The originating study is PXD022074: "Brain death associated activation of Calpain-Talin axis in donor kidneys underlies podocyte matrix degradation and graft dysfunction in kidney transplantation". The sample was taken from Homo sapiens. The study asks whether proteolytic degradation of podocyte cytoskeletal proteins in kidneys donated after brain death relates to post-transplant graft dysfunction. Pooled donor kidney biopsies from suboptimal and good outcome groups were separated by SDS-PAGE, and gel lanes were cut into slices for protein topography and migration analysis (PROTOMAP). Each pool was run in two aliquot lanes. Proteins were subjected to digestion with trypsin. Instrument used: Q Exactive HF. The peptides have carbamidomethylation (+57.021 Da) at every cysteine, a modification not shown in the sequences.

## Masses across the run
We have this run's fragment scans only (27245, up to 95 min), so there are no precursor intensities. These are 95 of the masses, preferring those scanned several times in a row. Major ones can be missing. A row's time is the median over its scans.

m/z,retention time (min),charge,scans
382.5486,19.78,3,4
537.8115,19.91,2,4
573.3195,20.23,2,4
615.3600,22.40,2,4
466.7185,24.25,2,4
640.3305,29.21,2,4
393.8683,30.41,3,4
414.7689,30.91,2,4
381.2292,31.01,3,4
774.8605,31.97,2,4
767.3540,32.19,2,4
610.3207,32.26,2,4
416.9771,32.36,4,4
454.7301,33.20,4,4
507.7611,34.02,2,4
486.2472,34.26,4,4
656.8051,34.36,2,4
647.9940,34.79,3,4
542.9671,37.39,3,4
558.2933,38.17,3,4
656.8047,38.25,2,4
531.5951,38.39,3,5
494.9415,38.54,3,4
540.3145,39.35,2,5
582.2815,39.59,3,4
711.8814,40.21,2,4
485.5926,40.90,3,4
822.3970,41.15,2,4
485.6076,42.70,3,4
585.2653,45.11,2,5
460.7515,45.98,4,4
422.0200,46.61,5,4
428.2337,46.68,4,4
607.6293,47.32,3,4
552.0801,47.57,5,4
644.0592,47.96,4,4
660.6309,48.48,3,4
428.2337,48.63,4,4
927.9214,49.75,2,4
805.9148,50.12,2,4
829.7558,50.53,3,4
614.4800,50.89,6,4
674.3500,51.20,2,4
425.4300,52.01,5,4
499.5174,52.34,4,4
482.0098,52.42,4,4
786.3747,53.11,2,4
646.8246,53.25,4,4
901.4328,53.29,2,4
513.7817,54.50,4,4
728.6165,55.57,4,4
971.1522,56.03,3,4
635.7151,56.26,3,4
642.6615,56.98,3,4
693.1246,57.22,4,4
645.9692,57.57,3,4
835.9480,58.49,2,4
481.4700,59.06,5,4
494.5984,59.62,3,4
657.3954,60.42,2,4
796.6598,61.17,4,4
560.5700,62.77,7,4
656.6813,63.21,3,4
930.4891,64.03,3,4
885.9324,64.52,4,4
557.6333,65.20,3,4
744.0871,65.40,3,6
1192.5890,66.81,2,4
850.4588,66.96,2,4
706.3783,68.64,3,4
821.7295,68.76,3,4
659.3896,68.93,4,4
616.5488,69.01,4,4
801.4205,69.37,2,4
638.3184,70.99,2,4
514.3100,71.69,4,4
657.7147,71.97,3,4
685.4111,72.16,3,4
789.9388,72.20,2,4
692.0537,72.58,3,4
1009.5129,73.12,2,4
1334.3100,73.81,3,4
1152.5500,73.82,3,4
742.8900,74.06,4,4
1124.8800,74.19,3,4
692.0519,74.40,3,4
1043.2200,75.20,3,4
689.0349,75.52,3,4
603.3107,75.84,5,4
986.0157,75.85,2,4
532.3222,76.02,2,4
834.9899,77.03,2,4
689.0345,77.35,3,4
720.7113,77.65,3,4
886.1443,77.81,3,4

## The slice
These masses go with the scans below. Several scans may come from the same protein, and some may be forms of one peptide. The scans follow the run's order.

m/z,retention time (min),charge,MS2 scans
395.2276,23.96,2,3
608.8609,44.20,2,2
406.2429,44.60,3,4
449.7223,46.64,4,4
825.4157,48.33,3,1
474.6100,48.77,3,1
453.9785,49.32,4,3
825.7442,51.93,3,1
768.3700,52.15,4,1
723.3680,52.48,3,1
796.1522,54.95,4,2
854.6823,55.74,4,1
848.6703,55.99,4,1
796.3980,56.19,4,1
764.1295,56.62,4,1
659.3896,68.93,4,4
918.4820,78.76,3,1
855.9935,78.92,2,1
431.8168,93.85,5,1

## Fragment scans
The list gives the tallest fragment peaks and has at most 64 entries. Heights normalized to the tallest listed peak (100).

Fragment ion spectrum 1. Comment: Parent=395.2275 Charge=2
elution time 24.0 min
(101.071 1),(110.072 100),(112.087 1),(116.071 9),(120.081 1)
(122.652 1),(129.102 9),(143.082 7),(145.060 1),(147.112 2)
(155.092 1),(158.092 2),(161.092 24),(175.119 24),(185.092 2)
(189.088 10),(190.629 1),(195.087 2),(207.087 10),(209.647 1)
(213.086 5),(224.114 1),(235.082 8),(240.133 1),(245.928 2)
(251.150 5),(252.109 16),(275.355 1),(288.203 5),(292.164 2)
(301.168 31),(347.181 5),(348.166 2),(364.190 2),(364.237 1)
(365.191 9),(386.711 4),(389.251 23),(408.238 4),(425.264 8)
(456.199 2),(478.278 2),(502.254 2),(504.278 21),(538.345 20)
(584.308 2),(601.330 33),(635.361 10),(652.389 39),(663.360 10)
Top hit: HGHGLLR
Assignment confidence: 0.80
Alternatives: other [0.20]
From: Alsin (ALS2, Q96Q42), if the peptide is right
Identified fragments:
110.072: imm. H
112.087: imm. R-NH3
158.092: y1-NH3
175.119: y1
195.087: b2
252.109: internal-GHG
288.203: y2
365.191: internal-GHGL
386.711: p-NH3++
502.254: b5
635.361: y6-NH3
652.389: y6

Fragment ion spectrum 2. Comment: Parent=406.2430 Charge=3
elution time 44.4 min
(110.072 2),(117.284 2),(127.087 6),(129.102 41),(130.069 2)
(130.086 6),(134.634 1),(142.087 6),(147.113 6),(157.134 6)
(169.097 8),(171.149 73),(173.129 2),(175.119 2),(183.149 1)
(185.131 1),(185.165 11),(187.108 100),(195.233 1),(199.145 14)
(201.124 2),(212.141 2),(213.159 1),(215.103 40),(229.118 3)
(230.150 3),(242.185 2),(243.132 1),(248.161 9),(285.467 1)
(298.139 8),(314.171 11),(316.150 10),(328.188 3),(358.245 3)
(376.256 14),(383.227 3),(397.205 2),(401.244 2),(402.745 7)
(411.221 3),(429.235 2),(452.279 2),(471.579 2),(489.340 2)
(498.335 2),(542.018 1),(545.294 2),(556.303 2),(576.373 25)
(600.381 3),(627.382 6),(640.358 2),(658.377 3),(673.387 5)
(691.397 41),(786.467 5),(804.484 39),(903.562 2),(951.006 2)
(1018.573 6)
Top hit: VVDVLDSIKTK
Assignment confidence: 0.99
From: Carbonic anhydrase 2 (CA2, P00918)
Identified fragments:
129.102: y1-H2O
130.086: y1-NH3
147.113: y1
171.149: a2
173.129: internal-SI-CO
185.165: internal-VL-CO
187.108: internal-VD-CO
199.145: b2
201.124: internal-SI
213.159: internal-VL
215.103: internal-VD
229.118: internal-LD
230.150: y2-H2O
242.185: internal-IK
248.161: y2
298.139: internal-LDS-H2O
314.171: b3
316.150: internal-LDS
328.188: internal-DVL
358.245: y3-H2O
376.256: y3
402.745: y7++
429.235: internal-LDSI
452.279: y8++
489.340: y4
576.373: y5
673.387: y6-H2O
691.397: y6
786.467: y7-H2O
804.484: y7
1018.573: y9

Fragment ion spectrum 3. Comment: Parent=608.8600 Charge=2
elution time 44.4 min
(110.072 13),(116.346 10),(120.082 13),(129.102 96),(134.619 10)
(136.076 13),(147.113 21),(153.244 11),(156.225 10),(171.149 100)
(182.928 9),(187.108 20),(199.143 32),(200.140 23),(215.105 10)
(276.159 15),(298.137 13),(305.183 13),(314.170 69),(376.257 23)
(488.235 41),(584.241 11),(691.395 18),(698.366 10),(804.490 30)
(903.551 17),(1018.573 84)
Same neutral mass as scan 2, at another charge and at about the same time. The peaks in common include scan 2's b2, b3, y1, y3, y6, y7 and y9.
Top hit: VVDVLDSIKTK
Assignment confidence: 0.99
From: Carbonic anhydrase 2 (CA2, P00918)
Identified fragments:
129.102: y1-H2O
147.113: y1
171.149: a2
199.143: b2
314.170: b3
376.257: y3
691.395: y6
804.490: y7
903.551: y8
1018.573: y9

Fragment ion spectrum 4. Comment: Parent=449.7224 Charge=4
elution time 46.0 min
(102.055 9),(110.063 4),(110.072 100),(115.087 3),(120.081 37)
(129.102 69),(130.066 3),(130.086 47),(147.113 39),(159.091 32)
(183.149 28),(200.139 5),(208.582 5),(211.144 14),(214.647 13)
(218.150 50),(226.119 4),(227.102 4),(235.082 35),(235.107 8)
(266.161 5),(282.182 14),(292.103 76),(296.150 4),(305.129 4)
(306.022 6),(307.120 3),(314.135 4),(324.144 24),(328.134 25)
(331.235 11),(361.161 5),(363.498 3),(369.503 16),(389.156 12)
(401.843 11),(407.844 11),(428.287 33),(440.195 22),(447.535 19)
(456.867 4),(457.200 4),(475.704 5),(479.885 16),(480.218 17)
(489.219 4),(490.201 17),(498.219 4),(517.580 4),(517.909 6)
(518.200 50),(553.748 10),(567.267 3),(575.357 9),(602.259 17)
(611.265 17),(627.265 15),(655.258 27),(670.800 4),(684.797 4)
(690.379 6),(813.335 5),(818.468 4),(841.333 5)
Top hit: HN[Ammonia-loss]GPEHWHKDFPIAK
Assignment confidence: 0.75
Alternatives: other [0.25]
From: Carbonic anhydrase 2 (CA2, P00918), if the peptide is right
Identified fragments:
102.055: imm. E
110.072: imm. H
120.081: imm. F
129.102: y1-H2O
130.086: y1-NH3
147.113: y1
159.091: imm. W
183.149: internal-PI-CO
200.139: y2-H2O
211.144: internal-PI
214.647: y4++
218.150: y2
227.102: internal-PE
235.082: b2
266.161: internal-HK
282.182: internal-PIA
292.103: b3
296.150: internal-HW-CO
324.144: internal-HW
328.134: b6++
331.235: y3
361.161: a4
369.503: b9+++
389.156: b4
407.844: b10+++
428.287: y4
456.867: b11+++
457.200: b11+++ iso1
489.219: b12+++
490.201: a5
518.200: b5
553.748: b9++
567.267: internal-WHKD
575.357: y5
602.259: b10-H2O++
611.265: b10++
627.265: a6
655.258: b6
684.797: b11++
690.379: y6
841.333: b7

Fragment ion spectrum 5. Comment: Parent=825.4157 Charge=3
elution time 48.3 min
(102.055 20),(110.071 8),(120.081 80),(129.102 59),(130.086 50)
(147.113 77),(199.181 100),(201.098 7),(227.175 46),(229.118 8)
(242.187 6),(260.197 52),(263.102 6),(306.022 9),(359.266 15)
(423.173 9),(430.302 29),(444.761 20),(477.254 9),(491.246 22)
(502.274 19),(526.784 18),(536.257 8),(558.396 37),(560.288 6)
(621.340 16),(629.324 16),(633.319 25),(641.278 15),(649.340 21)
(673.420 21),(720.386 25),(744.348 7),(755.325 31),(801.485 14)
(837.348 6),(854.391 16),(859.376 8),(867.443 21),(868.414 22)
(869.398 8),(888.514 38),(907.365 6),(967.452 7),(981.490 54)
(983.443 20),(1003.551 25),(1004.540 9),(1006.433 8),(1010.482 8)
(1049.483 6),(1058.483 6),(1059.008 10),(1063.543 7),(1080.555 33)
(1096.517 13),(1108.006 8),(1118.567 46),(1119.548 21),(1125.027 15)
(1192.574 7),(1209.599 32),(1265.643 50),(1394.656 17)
Top hit: ILNNGHAFNVEFDDSQDKAVLK
Assignment confidence: 0.99
From: Carbonic anhydrase 2 (CA2, P00918)
Identified fragments:
102.055: imm. E
110.071: imm. H
120.081: imm. F
129.102: y1-H2O
130.086: y1-NH3
147.113: y1
199.181: a2
227.175: b2
229.118: internal-VE
242.187: y2-H2O
260.197: y2
263.102: internal-FD
359.266: y3
423.173: internal-NNGH
430.302: y4
444.761: y8++
491.246: b9++
502.274: y9++
558.396: y5
633.319: y11++
649.340: b6
673.420: y6
720.386: b7
801.485: y7
867.443: b8
888.514: y8
981.490: b9
1003.551: y9
1010.482: y18++
1049.483: b19-H2O++
1058.483: b19++
1059.008: y19-NH3++
1063.543: b10-NH3
1080.555: b10
1108.006: b20++
1118.567: y10
1192.574: b11-NH3
1209.599: b11
1265.643: y11

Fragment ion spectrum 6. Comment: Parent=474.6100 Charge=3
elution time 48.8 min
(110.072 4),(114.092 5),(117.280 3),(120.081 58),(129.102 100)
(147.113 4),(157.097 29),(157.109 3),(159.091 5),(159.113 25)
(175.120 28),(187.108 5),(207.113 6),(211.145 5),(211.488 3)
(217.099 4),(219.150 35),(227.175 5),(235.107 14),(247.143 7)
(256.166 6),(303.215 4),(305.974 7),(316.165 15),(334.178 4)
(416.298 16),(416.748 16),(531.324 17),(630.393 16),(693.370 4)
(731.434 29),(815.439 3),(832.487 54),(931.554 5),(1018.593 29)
Top hit: none found

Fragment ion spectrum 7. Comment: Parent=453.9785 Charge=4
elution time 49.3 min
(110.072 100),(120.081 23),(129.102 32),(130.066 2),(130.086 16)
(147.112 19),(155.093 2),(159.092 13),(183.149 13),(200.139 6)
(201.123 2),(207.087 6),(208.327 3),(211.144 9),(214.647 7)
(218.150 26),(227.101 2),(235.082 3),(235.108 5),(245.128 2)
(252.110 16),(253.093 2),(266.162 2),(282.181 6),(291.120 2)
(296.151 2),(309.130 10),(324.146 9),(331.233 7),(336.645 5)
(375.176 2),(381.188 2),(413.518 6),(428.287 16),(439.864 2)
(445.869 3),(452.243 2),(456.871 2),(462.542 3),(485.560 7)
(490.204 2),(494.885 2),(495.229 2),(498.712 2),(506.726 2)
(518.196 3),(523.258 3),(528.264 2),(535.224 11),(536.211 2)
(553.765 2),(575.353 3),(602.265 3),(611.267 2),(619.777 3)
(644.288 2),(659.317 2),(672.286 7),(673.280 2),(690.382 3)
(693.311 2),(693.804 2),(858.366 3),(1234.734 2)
Top hit: HNGPEHWHKDFPIAK
Assignment confidence: 0.99
From: Carbonic anhydrase 2 (CA2, P00918)
Identified fragments:
110.072: imm. H
120.081: imm. F
129.102: y1-H2O
130.086: y1-NH3
147.112: y1
159.092: imm. W
183.149: internal-PI-CO
200.139: y2-H2O
201.123: y2-NH3
211.144: internal-PI
214.647: y4++
218.150: y2
227.101: internal-PE
235.082: b2-NH3
245.128: internal-FP
252.110: b2
266.162: internal-HK
282.181: internal-PIA
291.120: b3-H2O
296.151: internal-HW-CO
309.130: b3
324.146: internal-HW
331.233: y3
336.645: b6++
375.176: b9+++
381.188: internal-HKD
413.518: b10+++
428.287: y4
452.243: internal-WHK
462.542: b11+++
518.196: b5-NH3
535.224: b5
575.353: y5
611.267: b10-NH3++
619.777: b10++
644.288: a6
672.286: b6
690.382: y6
693.311: b11++
858.366: b7

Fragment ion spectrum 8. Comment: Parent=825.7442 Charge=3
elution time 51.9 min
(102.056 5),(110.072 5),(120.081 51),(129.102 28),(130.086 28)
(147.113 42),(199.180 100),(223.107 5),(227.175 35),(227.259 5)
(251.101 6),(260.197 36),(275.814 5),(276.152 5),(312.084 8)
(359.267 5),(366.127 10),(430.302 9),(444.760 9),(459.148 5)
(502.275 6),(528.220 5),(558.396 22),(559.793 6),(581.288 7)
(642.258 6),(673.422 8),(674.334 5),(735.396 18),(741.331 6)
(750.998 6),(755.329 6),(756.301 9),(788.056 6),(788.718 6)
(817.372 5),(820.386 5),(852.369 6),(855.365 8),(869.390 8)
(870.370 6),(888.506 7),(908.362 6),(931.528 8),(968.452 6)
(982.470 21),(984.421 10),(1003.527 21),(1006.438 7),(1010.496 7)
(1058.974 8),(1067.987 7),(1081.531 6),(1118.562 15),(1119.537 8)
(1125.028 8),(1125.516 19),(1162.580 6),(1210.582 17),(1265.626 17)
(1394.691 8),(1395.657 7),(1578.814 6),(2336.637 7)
Against scan 5, the neutral mass is about 0.99 Da heavier. Shared peaks include that scan's y5, y6, y8, y8++, y9++, y10, y11 and y18++. Shifted by that mass, divided by the ion's charge: that scan's b9 to 982.470, b10 to 1081.531, b11 to 1210.582, b19++ to 1058.974.
Top hit: ILNN[Deamidated]GHAFNVEFDDSQDKAVLK
Assignment confidence: 0.90
Alternatives: ILN[Deamidated]NGHAFNVEFDDSQDKAVLK [0.05]
The doubt is over which residue is modified.
From: Carbonic anhydrase 2 (CA2, P00918)
Identified fragments (best match):
102.056: imm. E
110.072: imm. H
120.081: imm. F
129.102: y1-H2O
130.086: y1-NH3
147.113: y1
199.180: a2
227.175: b2
260.197: y2
359.267: y3
430.302: y4
444.760: y8++
502.275: y9++
558.396: y5
559.793: y10++
673.422: y6
888.506: y8
982.470: b9
1003.527: y9
1010.496: y18++
1058.974: b19++
1067.987: y19++
1081.531: b10
1118.562: y10
1125.028: y20++
1210.582: b11
1265.626: y11
1394.691: y12

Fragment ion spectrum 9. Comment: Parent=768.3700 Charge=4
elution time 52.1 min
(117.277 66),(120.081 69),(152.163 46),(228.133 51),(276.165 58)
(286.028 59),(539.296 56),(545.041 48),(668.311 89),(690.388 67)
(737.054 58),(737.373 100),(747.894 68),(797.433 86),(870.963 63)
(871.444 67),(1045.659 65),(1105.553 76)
Top hit: LNFN[Deamidated]GEGEPEELM[Oxidation]VDNWRPAQPLKNR
Assignment confidence: 0.80
Alternatives: LNFNGEGEPEELM[Oxidation]VDNWRPAQPLKNR isolated at M+1 [0.05]
Deamidation and a 13C precursor both add about 1 Da.
From: Carbonic anhydrase 2 (CA2, P00918)
Identified fragments (best match):
120.081: imm. F
228.133: b2
276.165: y7+++
690.388: y11++
737.054: y18+++
747.894: y12++
797.433: y13++
870.963: y14++

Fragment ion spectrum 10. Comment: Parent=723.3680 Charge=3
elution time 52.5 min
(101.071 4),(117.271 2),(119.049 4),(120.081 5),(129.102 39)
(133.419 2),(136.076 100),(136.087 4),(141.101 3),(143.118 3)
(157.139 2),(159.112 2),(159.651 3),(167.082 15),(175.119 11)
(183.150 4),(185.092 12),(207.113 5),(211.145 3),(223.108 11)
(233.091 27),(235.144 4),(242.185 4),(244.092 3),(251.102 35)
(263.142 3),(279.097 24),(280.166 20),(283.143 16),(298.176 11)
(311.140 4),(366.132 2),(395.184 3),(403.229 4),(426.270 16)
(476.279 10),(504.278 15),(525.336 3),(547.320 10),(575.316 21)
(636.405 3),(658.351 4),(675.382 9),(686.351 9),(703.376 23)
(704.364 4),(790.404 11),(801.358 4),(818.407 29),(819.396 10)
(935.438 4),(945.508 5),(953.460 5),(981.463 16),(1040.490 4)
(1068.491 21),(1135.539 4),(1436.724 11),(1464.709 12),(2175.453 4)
Top hit: YDPSLKPLSVSYDQATS[Formyl]LR
Assignment confidence: 0.80
Alternatives: other [0.20]
From: Carbonic anhydrase 2 (CA2, P00918), if the peptide is right
Identified fragments:
101.071: imm. Q
136.076: imm. Y
167.082: internal-PS-H2O
175.119: y1
183.150: internal-PL-CO
185.092: internal-PS
211.145: internal-PL
242.185: internal-LK
244.092: internal-DQ
251.102: a2
279.097: b2
280.166: internal-PSL-H2O
298.176: internal-PSL
366.132: internal-SYD
403.229: y3
426.270: internal-PSLK
504.278: y4
575.316: y5
636.405: internal-PSLKPL
686.351: b6-H2O
703.376: y6
704.364: b6
801.358: y7-NH3
818.407: y7
945.508: y17++
981.463: y8
1068.491: y9
1464.709: y13

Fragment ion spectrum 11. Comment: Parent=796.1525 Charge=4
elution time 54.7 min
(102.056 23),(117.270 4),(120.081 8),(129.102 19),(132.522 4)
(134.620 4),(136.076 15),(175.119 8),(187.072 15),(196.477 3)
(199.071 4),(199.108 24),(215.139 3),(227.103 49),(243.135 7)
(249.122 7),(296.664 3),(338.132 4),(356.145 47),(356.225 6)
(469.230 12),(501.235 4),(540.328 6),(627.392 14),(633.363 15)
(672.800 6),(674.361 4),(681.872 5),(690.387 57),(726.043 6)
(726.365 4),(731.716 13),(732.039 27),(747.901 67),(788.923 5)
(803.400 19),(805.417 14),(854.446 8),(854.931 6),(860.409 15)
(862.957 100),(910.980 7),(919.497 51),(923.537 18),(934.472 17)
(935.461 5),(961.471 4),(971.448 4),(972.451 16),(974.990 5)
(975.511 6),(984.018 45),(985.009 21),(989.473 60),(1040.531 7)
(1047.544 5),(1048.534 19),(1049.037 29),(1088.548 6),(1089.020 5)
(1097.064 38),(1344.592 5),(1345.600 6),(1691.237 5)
Top hit: KLNFNGEGEPEELMVDNWRPAQPLKNR
Assignment confidence: 0.99
From: Carbonic anhydrase 2 (CA2, P00918)
Identified fragments:
102.056: imm. E
120.081: imm. F
175.119: y1
187.072: internal-GE
199.108: internal-EP-CO
215.139: internal-EL-CO
227.103: internal-EP
243.135: internal-EL
338.132: internal-EPE-H2O
356.145: internal-EPE
356.225: b3
469.230: internal-PEEL
540.328: y9++
627.392: y5
633.363: y10++
672.800: b12++
674.361: b6
681.872: y11-NH3++
690.387: y11++
731.716: y18+++
747.901: y12++
788.923: y13-NH3++
803.400: b7
854.446: y14-NH3++
862.957: y14++
910.980: y15-NH3++
919.497: y15++
923.537: y8
961.471: a9
971.448: b9-H2O
972.451: b9-NH3
975.511: y16-NH3++
984.018: y16++
989.473: b9
1048.534: y17++
1049.037: y17++ iso1
1088.548: y18-NH3++
1097.064: y18++
1344.592: b12
1345.600: b12 iso1

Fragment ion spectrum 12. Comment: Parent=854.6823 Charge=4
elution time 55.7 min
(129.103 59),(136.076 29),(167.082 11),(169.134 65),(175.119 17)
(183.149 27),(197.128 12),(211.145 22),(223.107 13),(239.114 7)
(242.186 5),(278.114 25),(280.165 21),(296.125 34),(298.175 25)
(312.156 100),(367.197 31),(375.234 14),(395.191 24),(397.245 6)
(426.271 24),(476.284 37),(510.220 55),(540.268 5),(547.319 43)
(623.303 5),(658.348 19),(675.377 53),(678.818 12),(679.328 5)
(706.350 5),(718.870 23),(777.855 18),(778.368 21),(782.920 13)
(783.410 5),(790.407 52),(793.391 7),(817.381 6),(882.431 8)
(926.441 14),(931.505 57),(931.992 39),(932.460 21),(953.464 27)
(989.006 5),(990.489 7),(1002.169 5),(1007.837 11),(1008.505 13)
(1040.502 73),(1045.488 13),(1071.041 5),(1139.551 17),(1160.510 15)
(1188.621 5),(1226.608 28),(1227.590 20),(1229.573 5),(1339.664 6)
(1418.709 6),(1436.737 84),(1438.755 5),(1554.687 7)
Top hit: [Gln->pyro-Glu]-QSPVDIDTHTAKYDPSLKPLSVSYDQATSLR
Assignment confidence: 0.99
From: Carbonic anhydrase 2 (CA2, P00918)
Identified fragments:
136.076: imm. Y
169.134: internal-PV-CO
175.119: y1
183.149: internal-PL-CO
197.128: internal-PV
211.145: internal-PL
239.114: internal-TH
242.186: internal-LK
278.114: b3-H2O
280.165: internal-PSL-H2O
296.125: b3
298.175: internal-PSL
312.156: internal-PVD
367.197: a4
375.234: y3
395.191: b4
397.245: internal-PLSV
426.271: internal-PSLK
476.284: y4
510.220: b5
540.268: internal-PVDID
547.319: y5
623.303: b6
658.348: y6-NH3
675.377: y6
718.870: y13++
777.855: b14++
782.920: y14++
790.407: y7
817.381: b15-H2O++
926.441: b17++
931.505: y17++
953.464: y8
989.006: y18++
990.489: b18++
1007.837: y27+++
1040.502: y9
1139.551: y10
1188.621: b22++
1226.608: y11
1339.664: y12
1418.709: y13-H2O
1436.737: y13
1554.687: b14

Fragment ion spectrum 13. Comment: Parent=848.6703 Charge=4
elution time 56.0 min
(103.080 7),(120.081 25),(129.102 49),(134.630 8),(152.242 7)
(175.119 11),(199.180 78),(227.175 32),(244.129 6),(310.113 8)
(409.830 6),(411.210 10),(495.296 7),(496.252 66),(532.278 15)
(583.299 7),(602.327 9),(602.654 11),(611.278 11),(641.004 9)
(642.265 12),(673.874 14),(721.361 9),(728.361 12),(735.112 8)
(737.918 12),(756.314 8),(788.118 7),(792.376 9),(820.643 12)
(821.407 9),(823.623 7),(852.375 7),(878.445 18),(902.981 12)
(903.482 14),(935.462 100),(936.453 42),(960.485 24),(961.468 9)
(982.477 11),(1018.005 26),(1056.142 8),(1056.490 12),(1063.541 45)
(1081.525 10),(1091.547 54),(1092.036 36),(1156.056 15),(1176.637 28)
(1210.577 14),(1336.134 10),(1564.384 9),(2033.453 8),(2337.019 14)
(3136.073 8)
Against scan 8, this peptide measures about 916.44 Da heavier. Recurring here: that scan's b2, b9, b10 and b11. Shifted by that mass, divided by the ion's charge: that scan's y1 to 1063.541 (y10 here), y2 to 1176.637 (y11 here), y8++ to 902.981 (y17++ here), y9++ to 960.485 (y18++ here), y10++ to 1018.005 (y19++ here).
Top hit: ILNN[Deamidated]GHAFNVEFDDSQDKAVLKGGPLDGTYR
Assignment confidence: 0.80
Alternatives: ILN[Deamidated]NGHAFNVEFDDSQDKAVLKGGPLDGTYR [0.15]
The doubt is over which residue is modified.
From: Carbonic anhydrase 2 (CA2, P00918)
Identified fragments (best match):
120.081: imm. F
175.119: y1
199.180: a2
227.175: b2
244.129: internal-DK
310.113: internal-N[Deamidated]GH
411.210: y7++
496.252: y4
532.278: y10++
602.327: y17+++
611.278: y5
673.874: y13++
721.361: b7
737.918: y14++
821.407: y7
878.445: y8
902.981: y17++
903.482: y17++ iso1
935.462: y9
960.485: y18++
982.477: b9
1018.005: y19++
1063.541: y10
1081.525: b10
1091.547: y20++
1156.056: y21++
1176.637: y11
1210.577: b11
1336.134: y24++

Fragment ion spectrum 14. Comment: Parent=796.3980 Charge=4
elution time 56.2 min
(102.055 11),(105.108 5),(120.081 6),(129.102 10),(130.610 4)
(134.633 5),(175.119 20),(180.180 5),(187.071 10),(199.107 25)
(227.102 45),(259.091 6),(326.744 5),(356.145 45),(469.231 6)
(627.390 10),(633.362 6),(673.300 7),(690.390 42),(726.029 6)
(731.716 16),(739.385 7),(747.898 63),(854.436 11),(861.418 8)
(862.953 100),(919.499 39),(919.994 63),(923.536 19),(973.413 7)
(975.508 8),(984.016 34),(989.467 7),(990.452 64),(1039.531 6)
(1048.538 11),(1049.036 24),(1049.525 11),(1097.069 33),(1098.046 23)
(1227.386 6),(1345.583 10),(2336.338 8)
Compared with scan 11, this peptide measures about 0.98 Da heavier. Recurring here: scan 11's y11++, y12++, y14++, y15++, y16++, y17++, y18++ and y18+++. Shifted by that mass, divided by the ion's charge: scan 11's b9 to 990.452, b12 to 1345.583, b12++ to 673.300.
Top hit: KLNFN[Deamidated]GEGEPEELMVDNWRPAQPLKNR
Assignment confidence: 0.70
Alternatives: KLN[Deamidated]FNGEGEPEELMVDNWRPAQPLKNR [0.15]
The doubt is over which residue is modified.
From: Carbonic anhydrase 2 (CA2, P00918)
Identified fragments (best match):
102.055: imm. E
120.081: imm. F
175.119: y1
187.071: internal-GE
199.107: internal-EP-CO
227.102: internal-EP
259.091: internal-EE
356.145: internal-EPE
469.231: internal-PEEL
627.390: y5
633.362: y10++
673.300: b12++
690.390: y11++
731.716: y18+++
739.385: y12-NH3++
747.898: y12++
854.436: y14-NH3++
861.418: b8
862.953: y14++
919.499: y15++
919.994: y15++ iso1
923.536: y8
973.413: b9-NH3
975.508: y16-NH3++
984.016: y16++
990.452: b9
1039.531: y17-H2O++
1048.538: y17++
1049.036: y17++ iso1
1097.069: y18++
1345.583: b12

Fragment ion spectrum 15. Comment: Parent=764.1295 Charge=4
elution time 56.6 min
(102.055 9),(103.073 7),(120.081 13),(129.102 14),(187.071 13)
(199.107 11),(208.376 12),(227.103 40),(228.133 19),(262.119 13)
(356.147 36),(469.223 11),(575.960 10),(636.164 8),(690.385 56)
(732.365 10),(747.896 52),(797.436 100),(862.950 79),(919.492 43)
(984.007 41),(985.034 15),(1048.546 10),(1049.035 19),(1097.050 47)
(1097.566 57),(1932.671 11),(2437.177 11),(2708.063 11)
Relative to scan 11, the neutral mass is about 128.09 Da lighter. The peaks in common include scan 11's y11++, y12++, y14++, y15++, y16++ and y18++. Shifted by that mass: scan 11's b3 to 228.133 (b2 here).
Top hit: LNFNGEGEPEELMVDNWRPAQPLKNR
Assignment confidence: 0.90
From: Carbonic anhydrase 2 (CA2, P00918)
Identified fragments:
102.055: imm. E
120.081: imm. F
187.071: internal-GE
199.107: internal-EP-CO
227.103: internal-EP
228.133: b2
262.119: internal-NF
356.147: internal-EPE
690.385: y11++
747.896: y12++
797.436: y13++
862.950: y14++
919.492: y15++
984.007: y16++
1097.050: y18++

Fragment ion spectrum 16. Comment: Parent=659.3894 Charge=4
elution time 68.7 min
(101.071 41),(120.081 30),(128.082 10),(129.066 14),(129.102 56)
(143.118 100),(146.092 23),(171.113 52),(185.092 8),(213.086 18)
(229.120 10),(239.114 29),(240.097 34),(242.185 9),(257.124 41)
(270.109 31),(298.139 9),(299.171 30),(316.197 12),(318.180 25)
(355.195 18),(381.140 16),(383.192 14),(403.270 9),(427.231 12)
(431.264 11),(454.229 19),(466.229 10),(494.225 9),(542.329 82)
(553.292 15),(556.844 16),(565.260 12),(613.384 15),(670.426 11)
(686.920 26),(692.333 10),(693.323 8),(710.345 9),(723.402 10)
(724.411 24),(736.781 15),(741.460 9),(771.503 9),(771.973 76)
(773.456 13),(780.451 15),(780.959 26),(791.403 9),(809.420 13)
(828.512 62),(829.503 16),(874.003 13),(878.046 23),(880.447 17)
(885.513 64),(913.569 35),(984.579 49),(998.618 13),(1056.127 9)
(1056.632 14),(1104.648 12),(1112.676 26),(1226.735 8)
Top hit: AVQQPDGLAVLGIFLKVGSAKPGLQK
Assignment confidence: 0.99
From: Carbonic anhydrase 2 (CA2, P00918)
Identified fragments:
101.071: imm. Q
120.081: imm. F
129.102: y1-H2O
143.118: a2
171.113: b2
185.092: internal-PD-CO
213.086: internal-PD
242.185: internal-LK
257.124: internal-QQ
270.109: internal-PDG
299.171: b3
318.180: internal-GIF
383.192: internal-PDGL
427.231: b4
431.264: internal-LGIF
454.229: internal-PDGLA
542.329: y5
556.844: y11++
613.384: y12++
670.426: y6
686.920: y13++
736.781: y22+++
741.460: y7
771.973: y15++
791.403: b8-H2O
809.420: b8
828.512: y16++
878.046: y17++
880.447: b9
885.513: y9
913.569: y18++
984.579: y10
998.618: y20++
1056.127: y21++
1056.632: y21++ iso1
1104.648: y22++
1112.676: y11

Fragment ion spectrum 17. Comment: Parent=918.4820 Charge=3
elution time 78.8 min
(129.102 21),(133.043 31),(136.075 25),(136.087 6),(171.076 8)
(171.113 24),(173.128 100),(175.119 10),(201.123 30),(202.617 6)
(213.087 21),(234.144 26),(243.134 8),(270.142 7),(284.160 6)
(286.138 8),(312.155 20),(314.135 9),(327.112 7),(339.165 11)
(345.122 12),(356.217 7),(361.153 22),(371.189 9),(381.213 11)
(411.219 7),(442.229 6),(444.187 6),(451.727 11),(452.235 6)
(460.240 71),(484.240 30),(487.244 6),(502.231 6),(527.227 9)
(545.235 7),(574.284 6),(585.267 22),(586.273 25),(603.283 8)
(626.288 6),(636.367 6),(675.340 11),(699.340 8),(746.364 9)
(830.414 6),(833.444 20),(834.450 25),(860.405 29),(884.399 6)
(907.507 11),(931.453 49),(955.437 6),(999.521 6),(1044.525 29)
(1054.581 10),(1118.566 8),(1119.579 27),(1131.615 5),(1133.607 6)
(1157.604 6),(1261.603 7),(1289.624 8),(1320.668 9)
Top hit: no confident match

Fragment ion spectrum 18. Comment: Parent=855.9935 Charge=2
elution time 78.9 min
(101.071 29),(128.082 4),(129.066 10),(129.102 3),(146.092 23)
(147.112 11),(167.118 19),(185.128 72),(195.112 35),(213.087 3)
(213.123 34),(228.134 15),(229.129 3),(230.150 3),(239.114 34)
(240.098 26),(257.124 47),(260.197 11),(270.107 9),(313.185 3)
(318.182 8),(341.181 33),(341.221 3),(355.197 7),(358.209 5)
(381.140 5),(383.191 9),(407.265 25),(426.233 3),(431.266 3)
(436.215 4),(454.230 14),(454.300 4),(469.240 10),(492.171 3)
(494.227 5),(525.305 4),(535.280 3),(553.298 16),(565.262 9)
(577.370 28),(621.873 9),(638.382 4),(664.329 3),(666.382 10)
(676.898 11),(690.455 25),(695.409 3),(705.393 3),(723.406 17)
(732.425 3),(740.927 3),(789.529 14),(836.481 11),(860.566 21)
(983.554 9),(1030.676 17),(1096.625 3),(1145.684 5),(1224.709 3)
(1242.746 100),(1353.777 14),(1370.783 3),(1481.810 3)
Top hit: [Acetyl]-AVQQPDGLAVLGIFLK
Assignment confidence: 0.85
Alternatives: other [0.15]
From: Carbonic anhydrase 2 (CA2, P00918)
Identified fragments:
101.071: imm. Q
129.102: y1-H2O
147.112: y1
185.128: a2
195.112: b2-H2O
213.087: internal-PD
213.123: b2
228.134: internal-VQ
229.129: internal-QQ-CO
257.124: internal-QQ
260.197: y2
270.107: internal-PDG
313.185: a3
318.182: internal-GIF
341.181: b3
383.191: internal-PDGL
407.265: y3
431.266: internal-LGIF
454.230: internal-PDGLA
469.240: b4
553.298: internal-PDGLAV
577.370: y5
621.873: y12++
676.898: y13-H2O++
690.455: y6
740.927: y14-H2O++
789.529: y7
860.566: y8
1030.676: y10
1145.684: y11
1242.746: y12
1353.777: y13-NH3

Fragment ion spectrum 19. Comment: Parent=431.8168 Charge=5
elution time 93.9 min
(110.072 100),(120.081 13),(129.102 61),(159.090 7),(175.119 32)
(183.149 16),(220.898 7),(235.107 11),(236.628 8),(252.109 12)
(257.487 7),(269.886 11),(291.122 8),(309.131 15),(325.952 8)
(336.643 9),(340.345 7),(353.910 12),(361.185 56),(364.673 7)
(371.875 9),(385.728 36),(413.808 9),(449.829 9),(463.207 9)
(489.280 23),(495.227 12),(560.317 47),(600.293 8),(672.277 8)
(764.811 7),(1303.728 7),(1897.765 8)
Against scan 7, the neutral mass is about 342.16 Da heavier. Shared peaks include scan 7's b2, b3, b6 and b6++. Shifted by that mass, divided by the ion's charge: that scan's y1 to 489.280 (y4 here), y2 to 560.317 (y5 here), y4++ to 385.728 (y7++ here).
Top hit: HNGPEHWHKDFPIAKGER
Assignment confidence: 0.90
From: Carbonic anhydrase 2 (CA2, P00918)
Identified fragments:
110.072: imm. H
120.081: imm. F
159.090: imm. W
175.119: y1
236.628: y4-NH3++
252.109: b2
257.487: y7+++
291.122: b3-H2O
309.131: b3
336.643: b6++
361.185: y3
385.728: y7++
489.280: y4
560.317: y5
672.277: b6

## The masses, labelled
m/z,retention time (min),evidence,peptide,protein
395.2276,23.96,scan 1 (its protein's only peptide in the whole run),HGHGLLR (uncertain),"ALS2, if the peptide is right (rests on one peptide)"
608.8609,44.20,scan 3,VVDVLDSIKTK,CA2
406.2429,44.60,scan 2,VVDVLDSIKTK,CA2
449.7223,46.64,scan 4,HN[Ammonia-loss]GPEHWHKDFPIAK (uncertain),"CA2, if the peptide is right"
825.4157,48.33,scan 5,ILNNGHAFNVEFDDSQDKAVLK,CA2
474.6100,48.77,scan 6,unknown,-
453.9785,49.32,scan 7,HNGPEHWHKDFPIAK,CA2
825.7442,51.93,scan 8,ILNN[Deamidated]GHAFNVEFDDSQDKAVLK (site uncertain),CA2
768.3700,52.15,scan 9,LNFN[Deamidated]GEGEPEELM[Oxidation]VDNWRPAQPLKNR (uncertain),CA2
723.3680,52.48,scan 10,YDPSLKPLSVSYDQATS[Formyl]LR (uncertain),"CA2, if the peptide is right"
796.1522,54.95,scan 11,KLNFNGEGEPEELMVDNWRPAQPLKNR,CA2
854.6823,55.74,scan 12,[Gln->pyro-Glu]-QSPVDIDTHTAKYDPSLKPLSVSYDQATSLR,CA2
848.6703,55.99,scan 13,ILNN[Deamidated]GHAFNVEFDDSQDKAVLKGGPLDGTYR (site uncertain),CA2
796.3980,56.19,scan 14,KLNFN[Deamidated]GEGEPEELMVDNWRPAQPLKNR (site uncertain),CA2
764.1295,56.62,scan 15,LNFNGEGEPEELMVDNWRPAQPLKNR,CA2
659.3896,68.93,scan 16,AVQQPDGLAVLGIFLKVGSAKPGLQK,CA2
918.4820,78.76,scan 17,unknown,-
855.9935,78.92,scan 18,[Acetyl]-AVQQPDGLAVLGIFLK,CA2
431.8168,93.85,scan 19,HNGPEHWHKDFPIAKGER,CA2

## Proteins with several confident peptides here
- Scans 2, 3, 5, 7, 8, 9, 11, 12, 13, 14, 15, 16, 18 and 19: 10 peptides of Carbonic anhydrase 2 (CA2, P00918). These scans cover residues 10-89, 133-169 and 227-253 of its 260 residues. Scans 4 and 10 may belong here too.